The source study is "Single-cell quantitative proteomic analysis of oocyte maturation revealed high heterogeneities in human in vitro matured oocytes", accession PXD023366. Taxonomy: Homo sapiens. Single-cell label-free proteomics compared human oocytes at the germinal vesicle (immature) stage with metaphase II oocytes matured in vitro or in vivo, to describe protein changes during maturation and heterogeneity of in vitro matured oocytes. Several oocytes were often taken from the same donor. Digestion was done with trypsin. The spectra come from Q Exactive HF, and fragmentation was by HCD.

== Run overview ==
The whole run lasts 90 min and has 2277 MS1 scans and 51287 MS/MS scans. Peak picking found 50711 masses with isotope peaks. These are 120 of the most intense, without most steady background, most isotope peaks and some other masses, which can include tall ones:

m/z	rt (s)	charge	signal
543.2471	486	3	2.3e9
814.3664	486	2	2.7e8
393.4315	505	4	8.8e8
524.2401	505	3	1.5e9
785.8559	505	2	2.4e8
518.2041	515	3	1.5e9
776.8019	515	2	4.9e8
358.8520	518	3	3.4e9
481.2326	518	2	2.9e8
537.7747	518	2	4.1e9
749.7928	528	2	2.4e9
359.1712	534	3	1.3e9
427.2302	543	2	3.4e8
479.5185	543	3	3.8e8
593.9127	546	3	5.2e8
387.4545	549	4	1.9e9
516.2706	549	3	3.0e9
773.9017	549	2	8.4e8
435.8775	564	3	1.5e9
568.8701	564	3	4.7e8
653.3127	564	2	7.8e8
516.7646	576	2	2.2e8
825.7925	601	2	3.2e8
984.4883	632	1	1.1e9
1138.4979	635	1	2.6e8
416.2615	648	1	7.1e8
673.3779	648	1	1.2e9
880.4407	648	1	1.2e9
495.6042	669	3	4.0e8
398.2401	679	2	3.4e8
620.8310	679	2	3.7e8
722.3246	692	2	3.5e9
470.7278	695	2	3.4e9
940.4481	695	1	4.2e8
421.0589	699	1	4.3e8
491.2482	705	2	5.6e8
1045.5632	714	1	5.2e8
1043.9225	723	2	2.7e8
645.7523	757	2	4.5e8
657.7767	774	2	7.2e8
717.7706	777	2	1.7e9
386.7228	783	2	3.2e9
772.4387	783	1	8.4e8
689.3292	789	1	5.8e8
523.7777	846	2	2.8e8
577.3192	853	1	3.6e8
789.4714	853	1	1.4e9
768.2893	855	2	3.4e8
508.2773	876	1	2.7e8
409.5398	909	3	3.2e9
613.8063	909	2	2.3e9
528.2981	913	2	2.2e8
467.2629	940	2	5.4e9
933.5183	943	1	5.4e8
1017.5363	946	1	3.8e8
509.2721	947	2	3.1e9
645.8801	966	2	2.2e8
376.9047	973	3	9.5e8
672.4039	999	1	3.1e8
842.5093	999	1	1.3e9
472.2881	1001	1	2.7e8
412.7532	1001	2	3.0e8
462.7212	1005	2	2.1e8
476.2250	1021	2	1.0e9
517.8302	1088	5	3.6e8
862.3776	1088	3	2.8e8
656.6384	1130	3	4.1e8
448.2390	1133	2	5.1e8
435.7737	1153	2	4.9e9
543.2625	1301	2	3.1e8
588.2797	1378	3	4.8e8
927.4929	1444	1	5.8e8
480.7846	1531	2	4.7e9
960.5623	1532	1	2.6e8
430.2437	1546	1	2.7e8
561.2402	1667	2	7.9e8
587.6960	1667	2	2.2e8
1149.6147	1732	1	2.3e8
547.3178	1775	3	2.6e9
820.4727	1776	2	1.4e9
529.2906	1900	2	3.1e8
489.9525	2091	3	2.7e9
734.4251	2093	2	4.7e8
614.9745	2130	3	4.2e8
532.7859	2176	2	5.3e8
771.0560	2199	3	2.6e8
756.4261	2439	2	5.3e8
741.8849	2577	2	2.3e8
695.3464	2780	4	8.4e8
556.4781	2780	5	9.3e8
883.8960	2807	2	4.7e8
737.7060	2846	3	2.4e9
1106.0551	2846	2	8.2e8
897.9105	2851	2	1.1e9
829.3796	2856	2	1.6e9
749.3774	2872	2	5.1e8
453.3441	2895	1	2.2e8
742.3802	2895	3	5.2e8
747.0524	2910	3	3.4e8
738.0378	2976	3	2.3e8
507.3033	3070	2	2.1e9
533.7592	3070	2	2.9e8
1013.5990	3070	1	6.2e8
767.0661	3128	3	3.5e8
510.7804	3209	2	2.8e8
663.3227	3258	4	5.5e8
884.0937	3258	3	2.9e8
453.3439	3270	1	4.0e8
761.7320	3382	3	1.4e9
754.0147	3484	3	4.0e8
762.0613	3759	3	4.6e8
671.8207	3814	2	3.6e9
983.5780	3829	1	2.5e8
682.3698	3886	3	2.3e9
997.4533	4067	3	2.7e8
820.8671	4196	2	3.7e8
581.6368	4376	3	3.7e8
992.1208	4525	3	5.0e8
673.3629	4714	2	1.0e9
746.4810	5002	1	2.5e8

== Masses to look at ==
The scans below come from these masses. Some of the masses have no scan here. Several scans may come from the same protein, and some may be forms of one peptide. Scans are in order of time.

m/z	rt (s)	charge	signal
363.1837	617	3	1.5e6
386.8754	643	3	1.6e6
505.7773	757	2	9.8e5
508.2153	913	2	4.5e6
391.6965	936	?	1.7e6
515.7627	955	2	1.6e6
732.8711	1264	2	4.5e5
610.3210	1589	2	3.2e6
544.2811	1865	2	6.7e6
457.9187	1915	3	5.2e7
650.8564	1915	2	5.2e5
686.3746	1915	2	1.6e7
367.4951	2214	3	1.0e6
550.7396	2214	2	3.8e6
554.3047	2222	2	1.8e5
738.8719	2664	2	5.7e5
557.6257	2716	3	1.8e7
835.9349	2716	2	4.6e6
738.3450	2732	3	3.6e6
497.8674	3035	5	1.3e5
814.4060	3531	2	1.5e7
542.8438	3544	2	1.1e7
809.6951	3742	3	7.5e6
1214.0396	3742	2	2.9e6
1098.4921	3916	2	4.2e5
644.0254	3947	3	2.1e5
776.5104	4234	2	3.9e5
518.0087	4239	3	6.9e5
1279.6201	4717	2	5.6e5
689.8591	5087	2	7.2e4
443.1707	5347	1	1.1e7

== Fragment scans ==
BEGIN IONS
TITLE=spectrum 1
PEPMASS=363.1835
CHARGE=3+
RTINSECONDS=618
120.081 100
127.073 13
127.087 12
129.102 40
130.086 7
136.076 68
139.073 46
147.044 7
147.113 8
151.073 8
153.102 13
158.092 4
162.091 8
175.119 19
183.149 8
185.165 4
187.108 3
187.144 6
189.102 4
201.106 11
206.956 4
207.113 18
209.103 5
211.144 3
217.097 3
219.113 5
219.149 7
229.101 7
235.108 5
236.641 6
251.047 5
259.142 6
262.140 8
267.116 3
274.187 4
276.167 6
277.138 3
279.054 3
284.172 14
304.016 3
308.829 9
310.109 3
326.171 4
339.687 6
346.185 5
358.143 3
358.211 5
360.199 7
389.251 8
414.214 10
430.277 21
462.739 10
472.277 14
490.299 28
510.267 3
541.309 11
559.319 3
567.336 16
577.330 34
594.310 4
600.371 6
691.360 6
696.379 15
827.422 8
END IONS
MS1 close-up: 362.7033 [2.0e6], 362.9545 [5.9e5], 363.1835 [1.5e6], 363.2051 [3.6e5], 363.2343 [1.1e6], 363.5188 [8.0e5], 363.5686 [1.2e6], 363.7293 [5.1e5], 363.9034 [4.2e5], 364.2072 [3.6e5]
Assignment: YPMEHGVVR
Confidence in the match: 0.99
Annotation: imm Y (136.076) | y4 (430.277) | y1 (175.119) | y5 (567.336) | y6 (696.379) | y5(2+) (284.172) | y8(2+) (462.739) | y7(2+) (414.214) | y8(3+) (308.829) | y7 (827.422) | y6-H2O(2+) (339.687) | y2 (274.187) | y1-NH3 (158.092) | b6(2+) (358.143)

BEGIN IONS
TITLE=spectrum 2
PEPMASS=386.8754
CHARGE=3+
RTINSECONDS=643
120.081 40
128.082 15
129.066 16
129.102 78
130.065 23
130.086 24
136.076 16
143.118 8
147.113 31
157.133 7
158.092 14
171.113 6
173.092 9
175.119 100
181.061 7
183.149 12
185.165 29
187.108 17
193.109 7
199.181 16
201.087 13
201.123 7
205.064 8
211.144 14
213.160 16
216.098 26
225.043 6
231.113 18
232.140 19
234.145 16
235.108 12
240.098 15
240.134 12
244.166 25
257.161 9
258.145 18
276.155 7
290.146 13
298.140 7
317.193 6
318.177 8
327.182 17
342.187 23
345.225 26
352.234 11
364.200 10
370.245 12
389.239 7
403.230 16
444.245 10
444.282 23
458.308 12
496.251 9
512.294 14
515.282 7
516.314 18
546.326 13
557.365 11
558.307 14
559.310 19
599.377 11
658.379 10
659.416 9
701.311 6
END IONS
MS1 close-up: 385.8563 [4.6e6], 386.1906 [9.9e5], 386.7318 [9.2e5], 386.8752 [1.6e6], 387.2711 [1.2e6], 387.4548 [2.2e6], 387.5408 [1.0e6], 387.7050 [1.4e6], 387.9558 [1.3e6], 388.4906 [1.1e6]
Assignment: KQADEELLGR
Confidence in the match: 0.99
Annotation: y1 (175.119) | b2-H2O(2+) (120.081) | y3 (345.225) | y2 (232.140) | y1-NH3 (158.092) | y4 (458.308) | b2-NH3 (240.134) | b2 (257.161) | b6 (701.311)

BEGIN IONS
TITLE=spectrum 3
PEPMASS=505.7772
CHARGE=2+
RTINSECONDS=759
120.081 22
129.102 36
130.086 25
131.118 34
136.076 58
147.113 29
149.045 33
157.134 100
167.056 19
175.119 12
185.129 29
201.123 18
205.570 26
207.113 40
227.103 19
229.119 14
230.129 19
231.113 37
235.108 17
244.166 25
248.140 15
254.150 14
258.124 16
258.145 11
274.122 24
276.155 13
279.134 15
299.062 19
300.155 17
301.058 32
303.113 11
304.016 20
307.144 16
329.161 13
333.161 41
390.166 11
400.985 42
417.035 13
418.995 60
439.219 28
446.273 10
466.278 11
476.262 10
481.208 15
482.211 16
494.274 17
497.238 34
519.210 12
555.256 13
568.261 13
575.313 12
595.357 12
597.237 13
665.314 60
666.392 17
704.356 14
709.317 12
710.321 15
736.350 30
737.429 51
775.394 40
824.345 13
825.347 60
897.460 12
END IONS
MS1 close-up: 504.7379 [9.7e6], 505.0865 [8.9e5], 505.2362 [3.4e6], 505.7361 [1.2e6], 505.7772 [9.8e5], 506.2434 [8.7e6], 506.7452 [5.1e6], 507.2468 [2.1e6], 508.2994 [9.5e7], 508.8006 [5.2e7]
Assignment: LC(+57.02)AALTHPK
Confidence in the match: 0.90
Annotation: y7 (737.429) | y1-H2O (129.102) | y1 (147.113) | y2 (244.166) | y1-NH3 (130.086) | b2 (274.122) | y6 (666.392) | y8 (897.460) | y5 (595.357)

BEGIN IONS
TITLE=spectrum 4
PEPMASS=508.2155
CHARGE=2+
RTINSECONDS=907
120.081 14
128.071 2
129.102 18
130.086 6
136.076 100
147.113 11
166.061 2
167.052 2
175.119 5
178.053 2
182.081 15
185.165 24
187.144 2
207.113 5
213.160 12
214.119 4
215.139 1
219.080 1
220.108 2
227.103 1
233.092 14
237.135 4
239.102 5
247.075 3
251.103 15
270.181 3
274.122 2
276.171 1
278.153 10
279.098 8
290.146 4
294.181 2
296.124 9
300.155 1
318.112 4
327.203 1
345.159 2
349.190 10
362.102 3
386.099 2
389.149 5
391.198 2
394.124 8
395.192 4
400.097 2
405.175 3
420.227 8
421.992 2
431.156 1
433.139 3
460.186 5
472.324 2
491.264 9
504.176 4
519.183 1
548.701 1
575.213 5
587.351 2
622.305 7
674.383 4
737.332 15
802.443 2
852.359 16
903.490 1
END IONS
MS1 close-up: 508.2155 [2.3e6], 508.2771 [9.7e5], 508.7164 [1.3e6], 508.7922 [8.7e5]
Assignment: YDDMAAAMK
Confidence in the match: 0.99
Annotation: imm Y (136.076) | y1-H2O (129.102) | y8 (852.359) | a2 (251.103) | y7 (737.332) | y1 (147.113) | y3 (349.190) | y2 (278.153) | y5 (491.264) | y4 (420.227) | b3 (394.124) | b2 (279.098) | y6 (622.305) | y1-NH3 (130.086) | int(DMAA) (389.149) | int(DMA) (318.112) | int(AAA) (214.119) | int(DDMA) (433.139) | int(DM) (247.075) | int(DDM) (362.102) | int(MAA) (274.122) | int(MAAA) (345.159) | int(DM-CO) (219.080)

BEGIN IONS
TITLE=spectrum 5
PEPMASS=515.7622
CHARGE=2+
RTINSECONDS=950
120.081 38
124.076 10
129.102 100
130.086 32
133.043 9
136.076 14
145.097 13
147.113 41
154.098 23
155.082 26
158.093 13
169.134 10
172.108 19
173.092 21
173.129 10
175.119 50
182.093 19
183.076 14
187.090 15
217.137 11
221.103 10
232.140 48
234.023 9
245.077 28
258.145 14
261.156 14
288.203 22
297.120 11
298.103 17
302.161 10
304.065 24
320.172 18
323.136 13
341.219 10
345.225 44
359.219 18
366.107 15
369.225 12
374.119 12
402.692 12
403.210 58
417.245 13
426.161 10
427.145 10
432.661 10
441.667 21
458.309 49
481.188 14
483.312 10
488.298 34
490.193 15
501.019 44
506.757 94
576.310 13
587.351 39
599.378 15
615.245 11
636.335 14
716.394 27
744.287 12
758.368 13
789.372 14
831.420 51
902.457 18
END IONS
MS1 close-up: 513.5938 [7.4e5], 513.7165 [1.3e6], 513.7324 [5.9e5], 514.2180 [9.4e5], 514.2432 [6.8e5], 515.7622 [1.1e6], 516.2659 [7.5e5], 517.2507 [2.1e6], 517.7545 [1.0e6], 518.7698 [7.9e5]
Against scan 2, the neutral mass is about 128.09 Da lighter. The peaks in common include scan 2's y1, y2, y3 and y4.
Assignment: QADEELLGR
Confidence in the match: 0.99
Annotation: precursor-H2O(2+) (506.757) | y7 (831.420) | y1 (175.119) | y4 (458.309) | y2 (232.140) | y3 (345.225) | y5 (587.351) | y6 (716.394) | a2 (172.108) | b2-H2O (182.093) | y8 (902.457) | b3-NH3 (298.103) | b2-NH3 (183.076) | y1-NH3 (158.093) | int(DEE) (374.119) | b3-H2O (297.120) | b4-NH3 (427.145) | b4-H2O (426.161)

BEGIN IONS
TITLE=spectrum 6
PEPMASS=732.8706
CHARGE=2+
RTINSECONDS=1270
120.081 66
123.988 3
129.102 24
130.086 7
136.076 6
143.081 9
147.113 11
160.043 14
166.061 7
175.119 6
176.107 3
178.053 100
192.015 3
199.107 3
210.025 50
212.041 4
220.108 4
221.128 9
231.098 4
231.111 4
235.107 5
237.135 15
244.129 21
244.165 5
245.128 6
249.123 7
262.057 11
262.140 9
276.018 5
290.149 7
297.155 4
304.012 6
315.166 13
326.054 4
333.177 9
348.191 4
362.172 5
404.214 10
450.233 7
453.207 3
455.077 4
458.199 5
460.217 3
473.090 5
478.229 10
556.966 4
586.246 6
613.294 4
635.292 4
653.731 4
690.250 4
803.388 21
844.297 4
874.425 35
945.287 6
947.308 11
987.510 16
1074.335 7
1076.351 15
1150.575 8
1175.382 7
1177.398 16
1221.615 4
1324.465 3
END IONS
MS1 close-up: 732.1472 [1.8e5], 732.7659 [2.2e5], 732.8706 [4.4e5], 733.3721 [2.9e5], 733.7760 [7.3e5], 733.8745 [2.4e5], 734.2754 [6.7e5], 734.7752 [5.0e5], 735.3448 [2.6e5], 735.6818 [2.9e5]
Assignment: SGVAYIAAPSGSAADK
Confidence in the match: 0.99
Annotation: y10 (874.425) | y1-H2O (129.102) | b3 (244.129) | y9 (803.388) | y11 (987.510) | b4 (315.166) | y1 (147.113) | b5 (478.229) | y4 (404.214) | y3 (333.177) | y2 (262.140) | y12 (1150.575) | y1-NH3 (130.086) | a5 (450.233) | imm Y (136.076) | y13 (1221.615) | b4-H2O (297.155) | int(AYI) (348.191) | y7 (635.292) | b5-H2O (460.217)

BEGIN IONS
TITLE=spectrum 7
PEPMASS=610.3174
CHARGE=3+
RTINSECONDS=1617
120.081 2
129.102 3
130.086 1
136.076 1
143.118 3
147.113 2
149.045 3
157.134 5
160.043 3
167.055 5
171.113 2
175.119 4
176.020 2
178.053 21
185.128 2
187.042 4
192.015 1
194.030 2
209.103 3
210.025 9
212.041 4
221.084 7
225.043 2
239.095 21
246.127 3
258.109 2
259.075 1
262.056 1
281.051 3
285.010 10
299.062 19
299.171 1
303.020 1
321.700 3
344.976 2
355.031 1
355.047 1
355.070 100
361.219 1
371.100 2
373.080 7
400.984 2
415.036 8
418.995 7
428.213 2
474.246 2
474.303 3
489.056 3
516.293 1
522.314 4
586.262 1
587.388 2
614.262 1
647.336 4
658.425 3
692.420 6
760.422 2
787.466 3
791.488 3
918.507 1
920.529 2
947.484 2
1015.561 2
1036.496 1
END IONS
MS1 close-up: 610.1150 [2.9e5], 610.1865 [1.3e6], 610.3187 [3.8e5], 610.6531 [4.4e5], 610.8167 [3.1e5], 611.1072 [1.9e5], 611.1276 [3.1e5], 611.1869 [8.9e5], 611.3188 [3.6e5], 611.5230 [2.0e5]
Assignment: AHHMHLSPMEAILVSR
Confidence in the match: 0.90
Annotation: y1 (175.119) | y7 (787.466) | y6 (658.425) | y4 (474.303) | b2 (209.103) | y9 (1015.561) | y5 (587.388) | b10(2+) (586.262) | y3 (361.219) | y8 (918.507) | b5 (614.262)

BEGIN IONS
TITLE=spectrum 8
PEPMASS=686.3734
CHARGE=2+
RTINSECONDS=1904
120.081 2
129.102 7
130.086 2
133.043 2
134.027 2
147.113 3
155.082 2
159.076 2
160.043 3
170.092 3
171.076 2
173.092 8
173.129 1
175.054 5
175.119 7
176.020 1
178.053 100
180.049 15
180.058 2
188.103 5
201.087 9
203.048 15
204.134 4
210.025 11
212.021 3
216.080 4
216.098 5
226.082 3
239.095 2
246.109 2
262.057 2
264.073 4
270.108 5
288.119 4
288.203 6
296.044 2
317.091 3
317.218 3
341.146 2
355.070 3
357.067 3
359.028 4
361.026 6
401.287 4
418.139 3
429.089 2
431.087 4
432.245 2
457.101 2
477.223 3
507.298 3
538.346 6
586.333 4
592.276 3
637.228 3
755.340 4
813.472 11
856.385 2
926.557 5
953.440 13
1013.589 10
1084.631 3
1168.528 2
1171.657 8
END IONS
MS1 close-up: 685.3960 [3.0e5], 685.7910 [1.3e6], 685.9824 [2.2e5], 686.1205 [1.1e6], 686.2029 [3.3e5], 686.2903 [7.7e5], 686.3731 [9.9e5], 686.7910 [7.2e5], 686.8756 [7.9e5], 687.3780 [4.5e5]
Assignment: AESASLQFHILR
Confidence in the match: 0.99
Annotation: b9-H2O (953.440) | y6 (813.472) | y8 (1013.589) | b2 (201.087) | a2 (173.092) | y10 (1171.657) | y1 (175.119) | y2 (288.203) | y4 (538.346) | y7 (926.557) | b3-H2O (270.108) | b3 (288.119) | y3 (401.287) | y10(2+) (586.333) | y9 (1084.631) | y8(2+) (507.298) | b9-H2O(2+) (477.223) | b4-H2O (341.146) | imm F (120.081) | int(SAS) (246.109)

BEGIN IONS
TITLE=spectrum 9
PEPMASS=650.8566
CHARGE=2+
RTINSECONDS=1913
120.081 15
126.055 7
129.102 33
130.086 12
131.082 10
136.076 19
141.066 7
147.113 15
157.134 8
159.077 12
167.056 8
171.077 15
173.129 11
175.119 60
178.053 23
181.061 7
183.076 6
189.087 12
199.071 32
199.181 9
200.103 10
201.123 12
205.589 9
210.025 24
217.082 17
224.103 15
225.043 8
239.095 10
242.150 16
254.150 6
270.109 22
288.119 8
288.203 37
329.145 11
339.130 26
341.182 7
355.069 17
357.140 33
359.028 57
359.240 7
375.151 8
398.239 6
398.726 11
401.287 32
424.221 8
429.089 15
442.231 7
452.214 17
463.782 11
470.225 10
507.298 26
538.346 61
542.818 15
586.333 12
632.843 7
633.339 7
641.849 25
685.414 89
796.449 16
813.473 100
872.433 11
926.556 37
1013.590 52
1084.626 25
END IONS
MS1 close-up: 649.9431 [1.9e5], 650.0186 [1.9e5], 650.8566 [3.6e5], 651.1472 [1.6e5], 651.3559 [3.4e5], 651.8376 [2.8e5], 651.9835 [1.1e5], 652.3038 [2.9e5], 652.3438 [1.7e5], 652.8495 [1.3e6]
Compared with scan 8, this peptide measures about 71.03 Da lighter. The two peak together, so the shorter may have broken off the longer in the ion source. The peaks in common include that scan's y3, y4, y6, y7, y8, y8(2+), y9 and y10(2+). Shifted by that mass: that scan's b3 to 217.082 (b2 here).
Assignment: ESASLQFHILR
Confidence in the match: 0.99
Annotation: y6 (813.473) | y5 (685.414) | y4 (538.346) | y1 (175.119) | y8 (1013.590) | y7 (926.556) | y2 (288.203) | b4-H2O (357.140) | b2-H2O (199.071) | y3 (401.287) | y8(2+) (507.298) | precursor-H2O(2+) (641.849) | y9 (1084.626) | b3-H2O (270.109) | b2 (217.082) | y6-NH3 (796.449) | int(LQ) (242.150) | y9(2+) (542.818) | imm F (120.081) | a2 (189.087) | int(SA) (159.077) | y10(2+) (586.333) | int(SL) (201.123) | y6-NH3(2+) (398.726) | y7(2+) (463.782) | int(SL-CO) (173.129) | b5-H2O (470.225) | int(SA-CO) (131.082) | b3 (288.119) | b4 (375.151) | int(SA-H2O) (141.066)

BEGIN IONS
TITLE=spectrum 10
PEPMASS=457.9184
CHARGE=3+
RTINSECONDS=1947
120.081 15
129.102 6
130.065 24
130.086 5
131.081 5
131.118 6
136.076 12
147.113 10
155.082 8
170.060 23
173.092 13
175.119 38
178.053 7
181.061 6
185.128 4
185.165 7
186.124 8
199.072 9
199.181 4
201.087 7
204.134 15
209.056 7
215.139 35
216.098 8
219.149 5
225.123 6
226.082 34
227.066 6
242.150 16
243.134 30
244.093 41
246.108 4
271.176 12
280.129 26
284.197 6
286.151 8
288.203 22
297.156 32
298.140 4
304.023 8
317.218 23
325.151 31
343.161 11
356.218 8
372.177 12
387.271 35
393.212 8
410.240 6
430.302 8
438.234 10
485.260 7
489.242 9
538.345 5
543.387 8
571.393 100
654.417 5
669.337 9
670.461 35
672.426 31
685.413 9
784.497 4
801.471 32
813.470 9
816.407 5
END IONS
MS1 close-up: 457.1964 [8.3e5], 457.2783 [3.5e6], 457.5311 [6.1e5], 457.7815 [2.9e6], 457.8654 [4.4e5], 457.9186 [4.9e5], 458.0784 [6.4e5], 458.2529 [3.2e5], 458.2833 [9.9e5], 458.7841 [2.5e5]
Same neutral mass as scan 8, in a different charge state. The peaks in common include scan 8's b2, y1, y2, y4 and y6.
Assignment: AESASLQFHILR
Confidence in the match: 0.90
Annotation: y1 (175.119) | y2 (288.203) | imm F (120.081) | a2 (173.092) | y2-NH3 (271.176) | y6 (813.470) | y5 (685.413) | b2 (201.087) | y4 (538.345)
Probable co-eluting peptide: IEELILGK/2 at m/z 457.78, with y1 (147.113) | y2 (204.134) | b2 (243.134) | y3 (317.218) | b3 (372.177) | y4 (430.302) | b4 (485.260) | y5 (543.387) | y6 (672.426) | y7 (801.471)

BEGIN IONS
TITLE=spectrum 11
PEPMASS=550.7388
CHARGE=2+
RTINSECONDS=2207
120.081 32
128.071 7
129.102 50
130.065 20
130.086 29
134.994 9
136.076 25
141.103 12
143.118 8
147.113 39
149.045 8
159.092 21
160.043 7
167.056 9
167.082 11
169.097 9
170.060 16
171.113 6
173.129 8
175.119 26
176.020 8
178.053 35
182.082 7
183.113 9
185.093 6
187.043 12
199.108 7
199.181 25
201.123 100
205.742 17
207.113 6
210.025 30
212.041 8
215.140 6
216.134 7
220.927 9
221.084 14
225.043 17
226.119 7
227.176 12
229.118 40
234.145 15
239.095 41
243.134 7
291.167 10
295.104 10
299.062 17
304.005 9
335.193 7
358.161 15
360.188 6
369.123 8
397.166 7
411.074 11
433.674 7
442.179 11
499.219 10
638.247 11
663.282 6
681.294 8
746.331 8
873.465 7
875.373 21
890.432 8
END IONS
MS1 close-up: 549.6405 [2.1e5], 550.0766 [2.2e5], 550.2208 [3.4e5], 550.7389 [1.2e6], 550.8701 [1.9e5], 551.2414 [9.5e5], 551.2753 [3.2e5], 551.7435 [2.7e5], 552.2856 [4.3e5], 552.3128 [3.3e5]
Assignment: DLEILETSK with an iron(III) ion in place of three protons (+52.911 Da); the site is not settled
Confidence in the match: 0.90
Annotation: a2 (201.123) | y1-H2O (129.102) | b2 (229.118) | y1 (147.113) | y1-NH3 (130.086) | y2 (234.145) | b3 (411.074) | y3 (335.193) | y2-H2O (216.134)

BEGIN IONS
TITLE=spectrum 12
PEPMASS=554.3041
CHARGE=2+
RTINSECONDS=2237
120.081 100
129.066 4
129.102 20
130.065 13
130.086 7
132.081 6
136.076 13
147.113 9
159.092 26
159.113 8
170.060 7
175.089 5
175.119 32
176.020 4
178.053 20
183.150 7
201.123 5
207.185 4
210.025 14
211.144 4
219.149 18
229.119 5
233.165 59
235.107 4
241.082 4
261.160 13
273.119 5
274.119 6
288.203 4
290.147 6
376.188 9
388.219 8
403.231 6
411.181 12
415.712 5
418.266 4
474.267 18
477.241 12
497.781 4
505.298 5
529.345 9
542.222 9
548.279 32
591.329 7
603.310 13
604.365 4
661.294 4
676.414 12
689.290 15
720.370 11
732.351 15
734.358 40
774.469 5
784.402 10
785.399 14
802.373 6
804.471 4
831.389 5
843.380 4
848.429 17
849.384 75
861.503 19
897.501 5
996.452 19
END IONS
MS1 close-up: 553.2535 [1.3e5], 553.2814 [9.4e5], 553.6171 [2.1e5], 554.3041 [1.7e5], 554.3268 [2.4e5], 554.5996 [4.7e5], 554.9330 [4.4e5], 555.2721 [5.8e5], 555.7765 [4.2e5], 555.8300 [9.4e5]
Assignment: MATQFGILAR
Confidence in the match: 0.55
Annotation: imm F (120.081) | y1 (175.119) | b7-NH3 (732.351) | y6 (676.414) | y5 (529.345) | a2 (175.089) | y7 (804.471)

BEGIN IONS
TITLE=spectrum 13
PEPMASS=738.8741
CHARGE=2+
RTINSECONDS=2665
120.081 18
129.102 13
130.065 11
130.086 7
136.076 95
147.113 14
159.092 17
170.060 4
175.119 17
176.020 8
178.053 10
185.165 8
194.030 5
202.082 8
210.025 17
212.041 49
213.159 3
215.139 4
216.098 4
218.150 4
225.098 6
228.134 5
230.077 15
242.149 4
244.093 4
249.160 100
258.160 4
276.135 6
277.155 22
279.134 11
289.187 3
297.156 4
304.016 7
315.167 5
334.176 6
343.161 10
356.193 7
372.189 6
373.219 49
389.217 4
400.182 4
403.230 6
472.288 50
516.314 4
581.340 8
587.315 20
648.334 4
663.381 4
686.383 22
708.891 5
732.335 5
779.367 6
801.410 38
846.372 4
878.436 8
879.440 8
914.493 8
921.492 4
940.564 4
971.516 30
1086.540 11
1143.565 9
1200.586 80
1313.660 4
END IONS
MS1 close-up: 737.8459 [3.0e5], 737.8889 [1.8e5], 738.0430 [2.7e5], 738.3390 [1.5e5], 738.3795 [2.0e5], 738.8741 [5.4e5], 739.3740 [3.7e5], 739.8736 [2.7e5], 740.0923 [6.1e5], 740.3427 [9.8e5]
Assignment: YLGGDGLDVDVPTR
Confidence in the match: 0.99
Annotation: a2 (249.160) | imm Y (136.076) | y12 (1200.586) | y4 (472.288) | y3 (373.219) | y7 (801.410) | y9 (971.516) | b2 (277.155) | y6 (686.383) | y5 (587.315) | y1 (175.119) | int(GGD) (230.077) | y10 (1086.540) | int(LGGD) (343.161) | y11 (1143.565) | y8 (914.493) | y3-NH3 (356.193) | b3 (334.176) | int(LGG) (228.134) | y13-H2O(2+) (648.334) | y13 (1313.660)

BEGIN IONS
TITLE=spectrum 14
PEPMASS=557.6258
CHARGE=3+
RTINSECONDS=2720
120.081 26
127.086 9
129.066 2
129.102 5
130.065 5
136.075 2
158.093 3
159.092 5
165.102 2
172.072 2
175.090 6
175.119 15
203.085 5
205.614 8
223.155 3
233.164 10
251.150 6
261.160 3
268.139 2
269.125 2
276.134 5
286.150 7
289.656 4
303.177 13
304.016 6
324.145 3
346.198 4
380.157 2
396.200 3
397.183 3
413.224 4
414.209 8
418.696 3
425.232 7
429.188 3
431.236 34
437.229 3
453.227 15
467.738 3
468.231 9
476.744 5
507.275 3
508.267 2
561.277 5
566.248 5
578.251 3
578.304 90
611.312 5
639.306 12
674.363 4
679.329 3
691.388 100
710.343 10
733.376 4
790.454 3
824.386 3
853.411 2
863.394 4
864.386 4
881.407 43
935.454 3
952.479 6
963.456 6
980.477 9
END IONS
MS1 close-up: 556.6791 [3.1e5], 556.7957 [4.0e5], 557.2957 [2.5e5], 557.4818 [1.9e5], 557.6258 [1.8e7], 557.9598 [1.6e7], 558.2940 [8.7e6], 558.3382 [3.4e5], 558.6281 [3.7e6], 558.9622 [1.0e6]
Assignment: AMLHWANGVLFQQR
Confidence in the match: 0.99
Annotation: y5 (691.388) | y4 (578.304) | b8 (881.407) | y3 (431.236) | imm F (120.081) | y1 (175.119) | b4 (453.227) | y2 (303.177) | b5 (639.306) | b6 (710.343) | int(LF-CO) (233.164) | b9 (980.477) | y3-NH3 (414.209) | y2-NH3 (286.150) | a4 (425.232) | a2 (175.090) | a9 (952.479) | b9-NH3 (963.456) | int(LH) (251.150) | y4-NH3 (561.277) | a5 (611.312) | imm W (159.092) | int(FQ) (276.134) | b2 (203.085) | y4(2+) (289.656) | y5(2+) (346.198) | y3-H2O (413.224) | b8-NH3 (864.386) | y5-NH3 (674.363) | b8-H2O (863.394) | int(LF) (261.160) | y1-NH3 (158.093) | int(LHW) (437.229) | y6 (790.454) | b7 (824.386) | int(WANG) (429.188) | int(HW) (324.145) | int(LH-CO) (223.155) | a8 (853.411) | y9-NH3(2+) (508.267) | int(NG) (172.072)

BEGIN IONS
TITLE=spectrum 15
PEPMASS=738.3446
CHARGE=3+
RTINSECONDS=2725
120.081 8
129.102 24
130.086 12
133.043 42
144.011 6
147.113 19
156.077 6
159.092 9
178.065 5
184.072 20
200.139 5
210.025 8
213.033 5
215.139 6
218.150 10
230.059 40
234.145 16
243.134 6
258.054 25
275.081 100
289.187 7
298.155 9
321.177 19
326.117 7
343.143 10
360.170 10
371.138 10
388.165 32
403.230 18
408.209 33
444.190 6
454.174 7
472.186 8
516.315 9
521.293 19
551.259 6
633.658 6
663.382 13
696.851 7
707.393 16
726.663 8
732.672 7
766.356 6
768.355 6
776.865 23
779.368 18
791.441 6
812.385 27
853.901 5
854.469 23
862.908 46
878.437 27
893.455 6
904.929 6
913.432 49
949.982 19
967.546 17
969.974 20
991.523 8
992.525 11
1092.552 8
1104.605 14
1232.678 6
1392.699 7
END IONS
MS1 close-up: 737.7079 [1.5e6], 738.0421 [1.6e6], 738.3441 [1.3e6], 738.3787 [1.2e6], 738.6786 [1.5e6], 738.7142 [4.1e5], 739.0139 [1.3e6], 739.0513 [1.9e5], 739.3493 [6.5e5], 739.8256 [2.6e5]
Assignment: C(+57.02)NLTTAC(+57.02)C(+57.02)QHLFSVLSSSK
Confidence in the match: 0.99
Annotation: b2 (275.081) | y16(2+) (913.432) | y15(2+) (862.908) | a1 (133.043) | y4 (408.209) | b3 (388.165) | y14(2+) (812.385) | b2-NH3 (258.054) | y1-H2O (129.102) | y13(2+) (776.865) | y8 (854.469) | y17(2+) (969.974) | y3 (321.177) | y5 (521.293) | y1 (147.113) | y9 (967.546) | y7 (707.393) | y2 (234.145) | y10 (1104.605) | y1-NH3 (130.086) | b3-NH3 (371.138) | a3 (360.170) | b4-NH3 (472.186) | imm F (120.081) | y12(2+) (696.851) | precursor-NH3(3+) (732.672) | y12 (1392.699) | int(LT) (215.139) | y13-NH3(2+) (768.355) | y15-H2O(2+) (853.901)
Probable co-eluting peptide: LGEHNIDVLEGNEQFINAAK/3 at m/z 737.71, with y2 (218.150) | y3 (289.187) | y4 (403.230) | y5 (516.315) | b5 (551.259) | y6 (663.382) | b7 (779.368) | y7 (791.441) | b8 (878.437) | b9 (991.523)

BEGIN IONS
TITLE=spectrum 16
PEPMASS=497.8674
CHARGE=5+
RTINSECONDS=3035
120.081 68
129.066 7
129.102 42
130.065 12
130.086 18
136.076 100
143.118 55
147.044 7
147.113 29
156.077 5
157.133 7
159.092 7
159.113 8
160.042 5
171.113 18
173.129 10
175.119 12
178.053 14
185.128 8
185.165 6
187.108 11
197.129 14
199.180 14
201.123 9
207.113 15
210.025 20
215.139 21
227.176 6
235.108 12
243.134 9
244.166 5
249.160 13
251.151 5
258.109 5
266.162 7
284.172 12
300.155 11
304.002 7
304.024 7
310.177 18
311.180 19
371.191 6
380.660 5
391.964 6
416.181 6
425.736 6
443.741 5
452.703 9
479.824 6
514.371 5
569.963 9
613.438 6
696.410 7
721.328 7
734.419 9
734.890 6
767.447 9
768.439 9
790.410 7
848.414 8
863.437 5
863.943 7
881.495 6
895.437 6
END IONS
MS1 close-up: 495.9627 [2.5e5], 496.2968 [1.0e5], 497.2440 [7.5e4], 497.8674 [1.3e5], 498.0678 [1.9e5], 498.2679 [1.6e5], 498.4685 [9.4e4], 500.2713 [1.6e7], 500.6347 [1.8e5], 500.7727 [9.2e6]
Assignment: GIELAYLEQLHGQHEAWLIHK
Confidence in the match: 0.90
Annotation: imm Y (136.076) | a2 (143.118) | y1-H2O (129.102) | y1 (147.113) | y1-NH3 (130.086) | b2 (171.113) | y2 (284.172) | b3 (300.155) | y6 (767.447) | y2-H2O (266.162) | y13-NH3(2+) (790.410) | imm W (159.092) | y14(2+)+i (863.943) | y5 (696.410) | y12(2+) (734.890) | int(LEQ) (371.191) | b16(2+) (895.437) | y14(2+) (863.437)

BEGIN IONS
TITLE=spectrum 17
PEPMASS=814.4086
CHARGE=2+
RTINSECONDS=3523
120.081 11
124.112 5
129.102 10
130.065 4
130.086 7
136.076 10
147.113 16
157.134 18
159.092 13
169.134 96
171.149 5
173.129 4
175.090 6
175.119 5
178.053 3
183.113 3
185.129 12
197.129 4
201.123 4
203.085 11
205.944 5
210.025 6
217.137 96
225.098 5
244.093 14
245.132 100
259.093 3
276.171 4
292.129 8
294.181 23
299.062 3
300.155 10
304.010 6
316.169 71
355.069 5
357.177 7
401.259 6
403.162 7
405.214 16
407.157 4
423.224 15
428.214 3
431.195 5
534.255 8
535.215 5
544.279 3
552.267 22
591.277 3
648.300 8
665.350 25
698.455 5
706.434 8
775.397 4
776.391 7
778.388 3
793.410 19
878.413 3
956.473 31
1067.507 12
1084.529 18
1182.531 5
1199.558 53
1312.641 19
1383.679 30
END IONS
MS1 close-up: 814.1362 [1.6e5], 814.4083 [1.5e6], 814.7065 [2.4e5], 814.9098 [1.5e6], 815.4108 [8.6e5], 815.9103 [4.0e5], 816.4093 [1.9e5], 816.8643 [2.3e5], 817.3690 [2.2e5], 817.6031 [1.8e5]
Assignment: LMALDQYQLEEFK
Confidence in the match: 0.99
Annotation: b2 (245.132) | a2 (217.137) | b3 (316.169) | y9 (1199.558) | y7 (956.473) | y11 (1383.679) | y5 (665.350) | y2 (294.181) | y4 (552.267) | y10 (1312.641) | y6 (793.410) | y8 (1084.529) | int(AL-CO) (157.134) | y1 (147.113) | y3-H2O (405.214) | y3 (423.224) | int(DQ) (244.093) | y8-NH3 (1067.507) | int(AL) (185.129) | imm F (120.081) | int(MA) (203.085) | y1-H2O (129.102) | int(ALD) (300.155) | imm Y (136.076) | int(QY) (292.129) | y4-H2O (534.255) | y1-NH3 (130.086) | int(LDQ) (357.177) | int(MA-CO) (175.090) | int(DQYQ) (535.215) | int(MALD) (431.195) | y9-NH3 (1182.531) | int(DQY) (407.157) | y6-H2O (775.397) | y2-H2O (276.171) | y9-H2O(2+) (591.277) | b5 (544.279) | int(ALDQ) (428.214) | int(EE) (259.093)

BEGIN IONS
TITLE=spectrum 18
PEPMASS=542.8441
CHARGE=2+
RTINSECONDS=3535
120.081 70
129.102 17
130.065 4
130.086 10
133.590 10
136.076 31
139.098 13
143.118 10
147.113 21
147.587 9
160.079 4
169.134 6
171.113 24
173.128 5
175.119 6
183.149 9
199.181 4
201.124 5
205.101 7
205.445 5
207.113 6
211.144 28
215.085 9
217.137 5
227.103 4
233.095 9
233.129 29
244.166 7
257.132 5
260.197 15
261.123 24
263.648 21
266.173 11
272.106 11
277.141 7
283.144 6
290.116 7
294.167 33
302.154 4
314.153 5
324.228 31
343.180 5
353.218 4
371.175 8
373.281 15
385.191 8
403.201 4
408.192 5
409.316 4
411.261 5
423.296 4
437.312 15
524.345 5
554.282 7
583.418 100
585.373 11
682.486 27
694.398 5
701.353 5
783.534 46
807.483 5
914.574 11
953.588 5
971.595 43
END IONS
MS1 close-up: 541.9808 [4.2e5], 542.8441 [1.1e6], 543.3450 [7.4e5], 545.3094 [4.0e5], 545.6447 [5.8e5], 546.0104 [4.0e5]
Assignment: LGMTVPLILK
Confidence in the match: 0.99
Annotation: y5 (583.418) | y7 (783.534) | y9 (971.595) | int(PLI) (324.228) | y6 (682.486) | b2 (171.113) | y1 (147.113) | y1-H2O (129.102) | y2 (260.197) | y3 (373.281) | int(PLIL) (437.312) | int(GMT-H2O) (272.106) | y8 (914.574) | y1-NH3 (130.086) | a2 (143.118) | b4-H2O (385.191) | int(GMT) (290.116) | b7-H2O (694.398) | b8-H2O (807.483) | int(TVPL) (411.261) | y9-H2O (953.588) | int(VPLI) (423.296) | b3 (302.154) | b4 (403.201)

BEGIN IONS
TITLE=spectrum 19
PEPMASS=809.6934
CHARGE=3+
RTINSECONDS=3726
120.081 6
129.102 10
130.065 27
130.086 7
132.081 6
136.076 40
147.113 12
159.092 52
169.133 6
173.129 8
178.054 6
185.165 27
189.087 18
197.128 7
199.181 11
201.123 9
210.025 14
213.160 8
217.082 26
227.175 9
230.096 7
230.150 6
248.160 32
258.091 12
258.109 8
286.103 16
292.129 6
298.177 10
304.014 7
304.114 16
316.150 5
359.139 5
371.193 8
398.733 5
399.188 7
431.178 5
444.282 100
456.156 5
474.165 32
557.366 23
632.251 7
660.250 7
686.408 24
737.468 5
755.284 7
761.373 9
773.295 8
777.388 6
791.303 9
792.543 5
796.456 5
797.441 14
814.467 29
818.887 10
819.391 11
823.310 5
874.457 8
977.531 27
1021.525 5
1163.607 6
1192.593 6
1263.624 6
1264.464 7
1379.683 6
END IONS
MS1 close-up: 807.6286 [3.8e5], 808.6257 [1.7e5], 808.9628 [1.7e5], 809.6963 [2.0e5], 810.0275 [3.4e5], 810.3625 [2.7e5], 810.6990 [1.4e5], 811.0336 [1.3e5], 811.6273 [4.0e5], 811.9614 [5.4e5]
Assignment: SESLDDGSPC(+57.02)TDWYQELPVTK
Confidence in the match: 0.99
Annotation: y4 (444.282) | imm W (159.092) | imm Y (136.076) | int(PC(+57.02)TD) (474.165) | y2 (248.160) | y7 (814.467) | y8 (977.531) | b2 (217.082) | y6 (686.408) | y5 (557.366) | a2 (189.087) | b3-H2O (286.103) | b3 (304.114) | y7-NH3 (797.441) | y1 (147.113) | int(PC(+57.02)) (258.091) | y13(2+)+i (819.391) | y1-H2O (129.102) | int(PVT) (298.177) | y13(2+) (818.887) | int(SL) (201.123) | b8 (791.303) | b8-H2O (773.295) | int(QE) (258.109) | int(SL-CO) (173.129) | int(QEL) (371.193) | y1-NH3 (130.086) | int(PV) (197.128) | b4-H2O (399.188) | int(PC(+57.02)-CO) (230.096) | b12 (1264.464) | int(YQ) (292.129) | y2-H2O (230.150) | y9 (1163.607) | y11 (1379.683) | int(PV-CO) (169.133) | int(SLDD) (431.178) | y7-H2O (796.456) | y7-H2O(2+) (398.733) | int(PC(+57.02)TDWY) (823.310) | int(SLD) (316.150) | int(PC(+57.02)T) (359.139)

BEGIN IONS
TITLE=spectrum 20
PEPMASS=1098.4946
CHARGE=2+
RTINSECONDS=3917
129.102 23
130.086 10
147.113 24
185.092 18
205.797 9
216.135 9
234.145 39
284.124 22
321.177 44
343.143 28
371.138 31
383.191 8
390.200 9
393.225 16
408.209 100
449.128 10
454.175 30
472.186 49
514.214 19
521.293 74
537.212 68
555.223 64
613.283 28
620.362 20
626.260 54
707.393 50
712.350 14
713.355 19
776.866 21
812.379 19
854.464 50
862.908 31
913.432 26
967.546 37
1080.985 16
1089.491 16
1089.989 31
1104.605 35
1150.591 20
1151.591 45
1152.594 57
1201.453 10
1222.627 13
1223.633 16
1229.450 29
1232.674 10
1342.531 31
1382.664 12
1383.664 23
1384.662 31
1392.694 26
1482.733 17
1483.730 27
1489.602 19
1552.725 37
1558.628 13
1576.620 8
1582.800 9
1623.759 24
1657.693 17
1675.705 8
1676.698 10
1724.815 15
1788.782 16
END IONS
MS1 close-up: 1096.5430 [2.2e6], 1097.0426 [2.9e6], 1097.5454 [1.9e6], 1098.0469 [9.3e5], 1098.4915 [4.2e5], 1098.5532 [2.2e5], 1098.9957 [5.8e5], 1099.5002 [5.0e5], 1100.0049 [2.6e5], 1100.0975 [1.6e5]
Against scan 15, this peptide measures about 17.04 Da lighter. Shared peaks include scan 15's y8, y9, y10, y12, y13(2+), y14(2+), y15(2+) and y16(2+). Moved by the same mass: that scan's b3 to 371.138.
Assignment: C(+57.02)N(-17.03)LTTAC(+57.02)C(+57.02)QHLFSVLSSSK
Confidence in the match: 0.75
Annotation: y4 (408.209) | y5 (521.293) | b5-H2O (555.223) | b6-H2O (626.260) | y8 (854.464) | y7 (707.393) | b4 (472.186) | y3 (321.177) | y2 (234.145) | y13 (1552.725) | y9 (967.546) | y10 (1104.605) | precursor-NH3(2+) (1089.989) | b11 (1342.531) | b3 (371.138) | y15(2+) (862.908) | b4-H2O (454.175) | b10 (1229.450) | a3 (343.143) | y16(2+) (913.432) | y12 (1392.694) | y14 (1623.759) | y1 (147.113) | y1-H2O (129.102) | y13(2+) (776.866) | y6 (620.362) | y14(2+) (812.379) | b12 (1489.602) | b14-H2O (1657.693) | precursor-H2O(2+) (1089.491) | b15 (1788.782) | y15 (1724.815) | b13-H2O (1558.628) | y11 (1232.674) | y1-NH3 (130.086) | b14+i (1676.698) | int(C(+57.02)C(+57.02)Q) (449.128) | a10 (1201.453) | y2-H2O (216.135) | y4-H2O (390.200) | b14 (1675.705) | b13 (1576.620)

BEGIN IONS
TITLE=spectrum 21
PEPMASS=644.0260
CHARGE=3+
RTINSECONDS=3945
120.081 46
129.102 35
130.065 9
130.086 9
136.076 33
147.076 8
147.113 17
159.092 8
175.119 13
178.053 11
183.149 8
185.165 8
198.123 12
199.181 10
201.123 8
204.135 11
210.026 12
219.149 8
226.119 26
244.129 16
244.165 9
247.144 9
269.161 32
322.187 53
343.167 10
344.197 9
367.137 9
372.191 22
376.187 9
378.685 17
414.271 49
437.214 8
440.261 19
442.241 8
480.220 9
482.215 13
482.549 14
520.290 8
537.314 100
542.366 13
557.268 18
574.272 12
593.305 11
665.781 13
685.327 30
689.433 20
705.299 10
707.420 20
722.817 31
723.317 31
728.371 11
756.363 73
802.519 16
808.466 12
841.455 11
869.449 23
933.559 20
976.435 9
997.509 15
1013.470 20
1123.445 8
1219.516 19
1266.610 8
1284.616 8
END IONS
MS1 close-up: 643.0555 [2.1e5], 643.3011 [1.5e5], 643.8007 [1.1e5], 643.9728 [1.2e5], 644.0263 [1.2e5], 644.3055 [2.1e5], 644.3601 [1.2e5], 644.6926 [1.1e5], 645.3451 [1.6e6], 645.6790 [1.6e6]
Assignment: RDVADQALQMLFKPLGK
Confidence in the match: 0.99
Annotation: b7 (756.363) | y4 (414.271) | imm F (120.081) | y1-H2O (129.102) | b6 (685.327) | b8 (869.449) | y6 (689.433) | y8 (933.559) | b5 (557.268) | y1 (147.113) | b7(2+) (378.685) | y7 (802.519) | b9 (997.509) | y5 (542.366) | y2 (204.135) | a8 (841.455) | a7 (728.371) | b6(2+) (343.167) | y1-NH3 (130.086) | b4 (442.241)

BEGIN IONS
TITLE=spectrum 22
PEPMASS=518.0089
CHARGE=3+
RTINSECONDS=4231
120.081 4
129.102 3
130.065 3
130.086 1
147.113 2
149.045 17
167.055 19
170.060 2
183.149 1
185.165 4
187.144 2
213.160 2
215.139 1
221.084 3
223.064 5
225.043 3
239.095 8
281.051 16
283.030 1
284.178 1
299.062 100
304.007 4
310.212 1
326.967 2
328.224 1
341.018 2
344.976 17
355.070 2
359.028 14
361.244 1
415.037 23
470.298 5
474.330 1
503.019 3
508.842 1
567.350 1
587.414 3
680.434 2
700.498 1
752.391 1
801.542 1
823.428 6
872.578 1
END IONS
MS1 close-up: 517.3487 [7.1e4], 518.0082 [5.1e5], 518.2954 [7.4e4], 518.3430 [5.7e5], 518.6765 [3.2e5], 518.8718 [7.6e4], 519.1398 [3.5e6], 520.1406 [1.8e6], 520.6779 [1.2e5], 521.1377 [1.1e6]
Assignment: KELVPLATLLITIK
Confidence in the match: 0.90
Annotation: b4 (470.298) | y5 (587.414) | y1-H2O (129.102) | y1 (147.113) | b6 (680.434) | y3 (361.244) | y4 (474.330) | y6 (700.498) | y7 (801.542) | y8 (872.578) | y1-NH3 (130.086) | b5 (567.350) | b5(2+) (284.178)

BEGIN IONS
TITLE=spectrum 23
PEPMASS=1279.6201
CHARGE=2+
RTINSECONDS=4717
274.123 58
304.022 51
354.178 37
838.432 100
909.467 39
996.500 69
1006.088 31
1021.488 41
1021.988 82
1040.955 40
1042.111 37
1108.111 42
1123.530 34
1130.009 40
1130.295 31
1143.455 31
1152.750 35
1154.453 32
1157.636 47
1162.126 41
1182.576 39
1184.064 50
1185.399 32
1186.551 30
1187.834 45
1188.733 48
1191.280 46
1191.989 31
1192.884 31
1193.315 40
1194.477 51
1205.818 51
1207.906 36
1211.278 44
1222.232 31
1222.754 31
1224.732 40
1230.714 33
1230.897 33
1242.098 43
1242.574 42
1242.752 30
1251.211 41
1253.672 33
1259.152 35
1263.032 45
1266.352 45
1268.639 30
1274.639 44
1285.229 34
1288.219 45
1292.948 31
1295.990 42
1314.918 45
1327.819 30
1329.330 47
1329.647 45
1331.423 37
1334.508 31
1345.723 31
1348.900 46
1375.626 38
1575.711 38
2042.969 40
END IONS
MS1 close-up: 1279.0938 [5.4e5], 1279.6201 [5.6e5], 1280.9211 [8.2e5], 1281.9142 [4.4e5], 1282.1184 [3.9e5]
Assignment: LC(+57.02)LEPQQLMDFWSAPQGHFPR as its M+1 isotope
Confidence in the match: 0.75
Alternative assignments: LC(+57.02)LEPQ(+0.98)QLMDFWSAPQGHFPR 0.10
Deamidation and a 13C precursor both add about 1 Da.
Annotation (top candidate): y7 (838.432) | y17(2+)+i (1021.988) | y9 (996.500) | b2 (274.123) | y11 (1329.647) | y17(2+) (1021.488) | y10 (1182.576) | y8 (909.467) | y13 (1575.711) | b11 (1375.626)

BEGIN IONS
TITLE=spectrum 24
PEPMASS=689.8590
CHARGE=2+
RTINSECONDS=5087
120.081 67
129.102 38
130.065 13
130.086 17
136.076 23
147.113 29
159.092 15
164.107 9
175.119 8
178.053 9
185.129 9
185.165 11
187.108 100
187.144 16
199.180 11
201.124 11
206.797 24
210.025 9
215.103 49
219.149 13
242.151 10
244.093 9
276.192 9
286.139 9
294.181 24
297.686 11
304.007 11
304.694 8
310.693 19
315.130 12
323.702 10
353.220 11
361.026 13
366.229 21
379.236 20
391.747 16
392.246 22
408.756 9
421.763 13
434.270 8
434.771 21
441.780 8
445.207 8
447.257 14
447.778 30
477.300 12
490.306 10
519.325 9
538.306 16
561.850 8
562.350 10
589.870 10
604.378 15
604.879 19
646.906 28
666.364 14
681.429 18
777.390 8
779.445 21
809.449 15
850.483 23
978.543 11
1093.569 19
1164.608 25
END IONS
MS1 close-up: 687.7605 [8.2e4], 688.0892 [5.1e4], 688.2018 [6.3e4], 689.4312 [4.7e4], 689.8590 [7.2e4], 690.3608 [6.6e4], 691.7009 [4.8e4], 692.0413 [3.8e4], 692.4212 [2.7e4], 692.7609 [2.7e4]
Assignment: DVADQALQMLFK
Confidence in the match: 0.99
Annotation: a2 (187.108) | imm F (120.081) | b2 (215.103) | y1-H2O (129.102) | y1 (147.113) | y10 (1164.608) | y2 (294.181) | y7 (850.483) | y6 (779.445) | y9 (1093.569) | y1-NH3 (130.086) | y4 (538.306) | y5 (666.364) | int(ADQ) (315.130) | y8 (978.543) | b3 (286.139)

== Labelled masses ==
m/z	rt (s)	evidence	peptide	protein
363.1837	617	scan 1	YPMEHGVVR	ACTR1B
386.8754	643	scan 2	KQADEELLGR	PATL2
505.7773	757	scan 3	LC(+57.02)AALTHPK	NLRP13
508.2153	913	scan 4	YDDMAAAMK	YWHAB (or a close relative)
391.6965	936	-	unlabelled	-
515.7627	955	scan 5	QADEELLGR	PATL2
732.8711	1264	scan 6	SGVAYIAAPSGSAADK	ATIC
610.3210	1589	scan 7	AHHMHLSPMEAILVSR	MAP7D2
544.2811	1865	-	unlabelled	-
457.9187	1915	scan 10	AESASLQFHILR	NLRP13
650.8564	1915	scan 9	ESASLQFHILR	NLRP13
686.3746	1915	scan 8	AESASLQFHILR	NLRP13
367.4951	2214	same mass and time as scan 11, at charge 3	DLEILETSK and an iron(III) ion in place of three protons (+52.911 Da), position not fixed by the fragments	NLRP13
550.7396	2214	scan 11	DLEILETSK, carrying an iron(III) ion in place of three protons (+52.911 Da) at an undetermined site	NLRP13
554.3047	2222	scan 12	MATQFGILAR (uncertain)	MCU, if the peptide is right
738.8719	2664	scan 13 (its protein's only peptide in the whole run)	YLGGDGLDVDVPTR	DEGS2 (rests on one peptide)
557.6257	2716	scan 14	AMLHWANGVLFQQR	NLRP13
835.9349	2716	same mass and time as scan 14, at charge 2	AMLHWANGVLFQQR	NLRP13
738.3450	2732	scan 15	C(+57.02)NLTTAC(+57.02)C(+57.02)QHLFSVLSSSK	NLRP13
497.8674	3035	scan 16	GIELAYLEQLHGQHEAWLIHK	DGUOK
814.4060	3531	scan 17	LMALDQYQLEEFK	NLRP13
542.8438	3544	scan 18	LGMTVPLILK	NLRP13
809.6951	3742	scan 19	SESLDDGSPC(+57.02)TDWYQELPVTK	NLRP13
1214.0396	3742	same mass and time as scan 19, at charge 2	SESLDDGSPC(+57.02)TDWYQELPVTK	NLRP13
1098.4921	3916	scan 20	C(+57.02)N(-17.03)LTTAC(+57.02)C(+57.02)QHLFSVLSSSK (uncertain)	NLRP13, if the peptide is right
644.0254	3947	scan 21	RDVADQALQMLFKPLGK	PATL2
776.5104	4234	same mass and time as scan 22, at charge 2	KELVPLATLLITIK	NLRP13
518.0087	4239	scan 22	KELVPLATLLITIK	NLRP13
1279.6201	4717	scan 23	LC(+57.02)LEPQQLMDFWSAPQGHFPR as its M+1 isotope (uncertain)	NLRP13
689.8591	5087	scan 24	DVADQALQMLFK	PATL2
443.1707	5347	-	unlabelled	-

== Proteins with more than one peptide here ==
- Scans 2, 5, 21 and 24: 4 peptides of Protein PAT1 homolog 2 (PATL2, C9JE40). These scans cover residues 228-237 and 403-419 of its 543 residues.
- Scans 3, 8, 9, 10, 11, 14, 15, 17, 18, 19, 22 and 23: 11 peptides of NACHT, LRR and PYD domains-containing protein 13 (NLRP13, Q86W25). These scans cover residues 21-54, 248-261, 323-343, 351-364, 626-637, 699-707, 794-803, 858-866 and 990-1008 of its 1043 residues. Scan 20 may belong here too.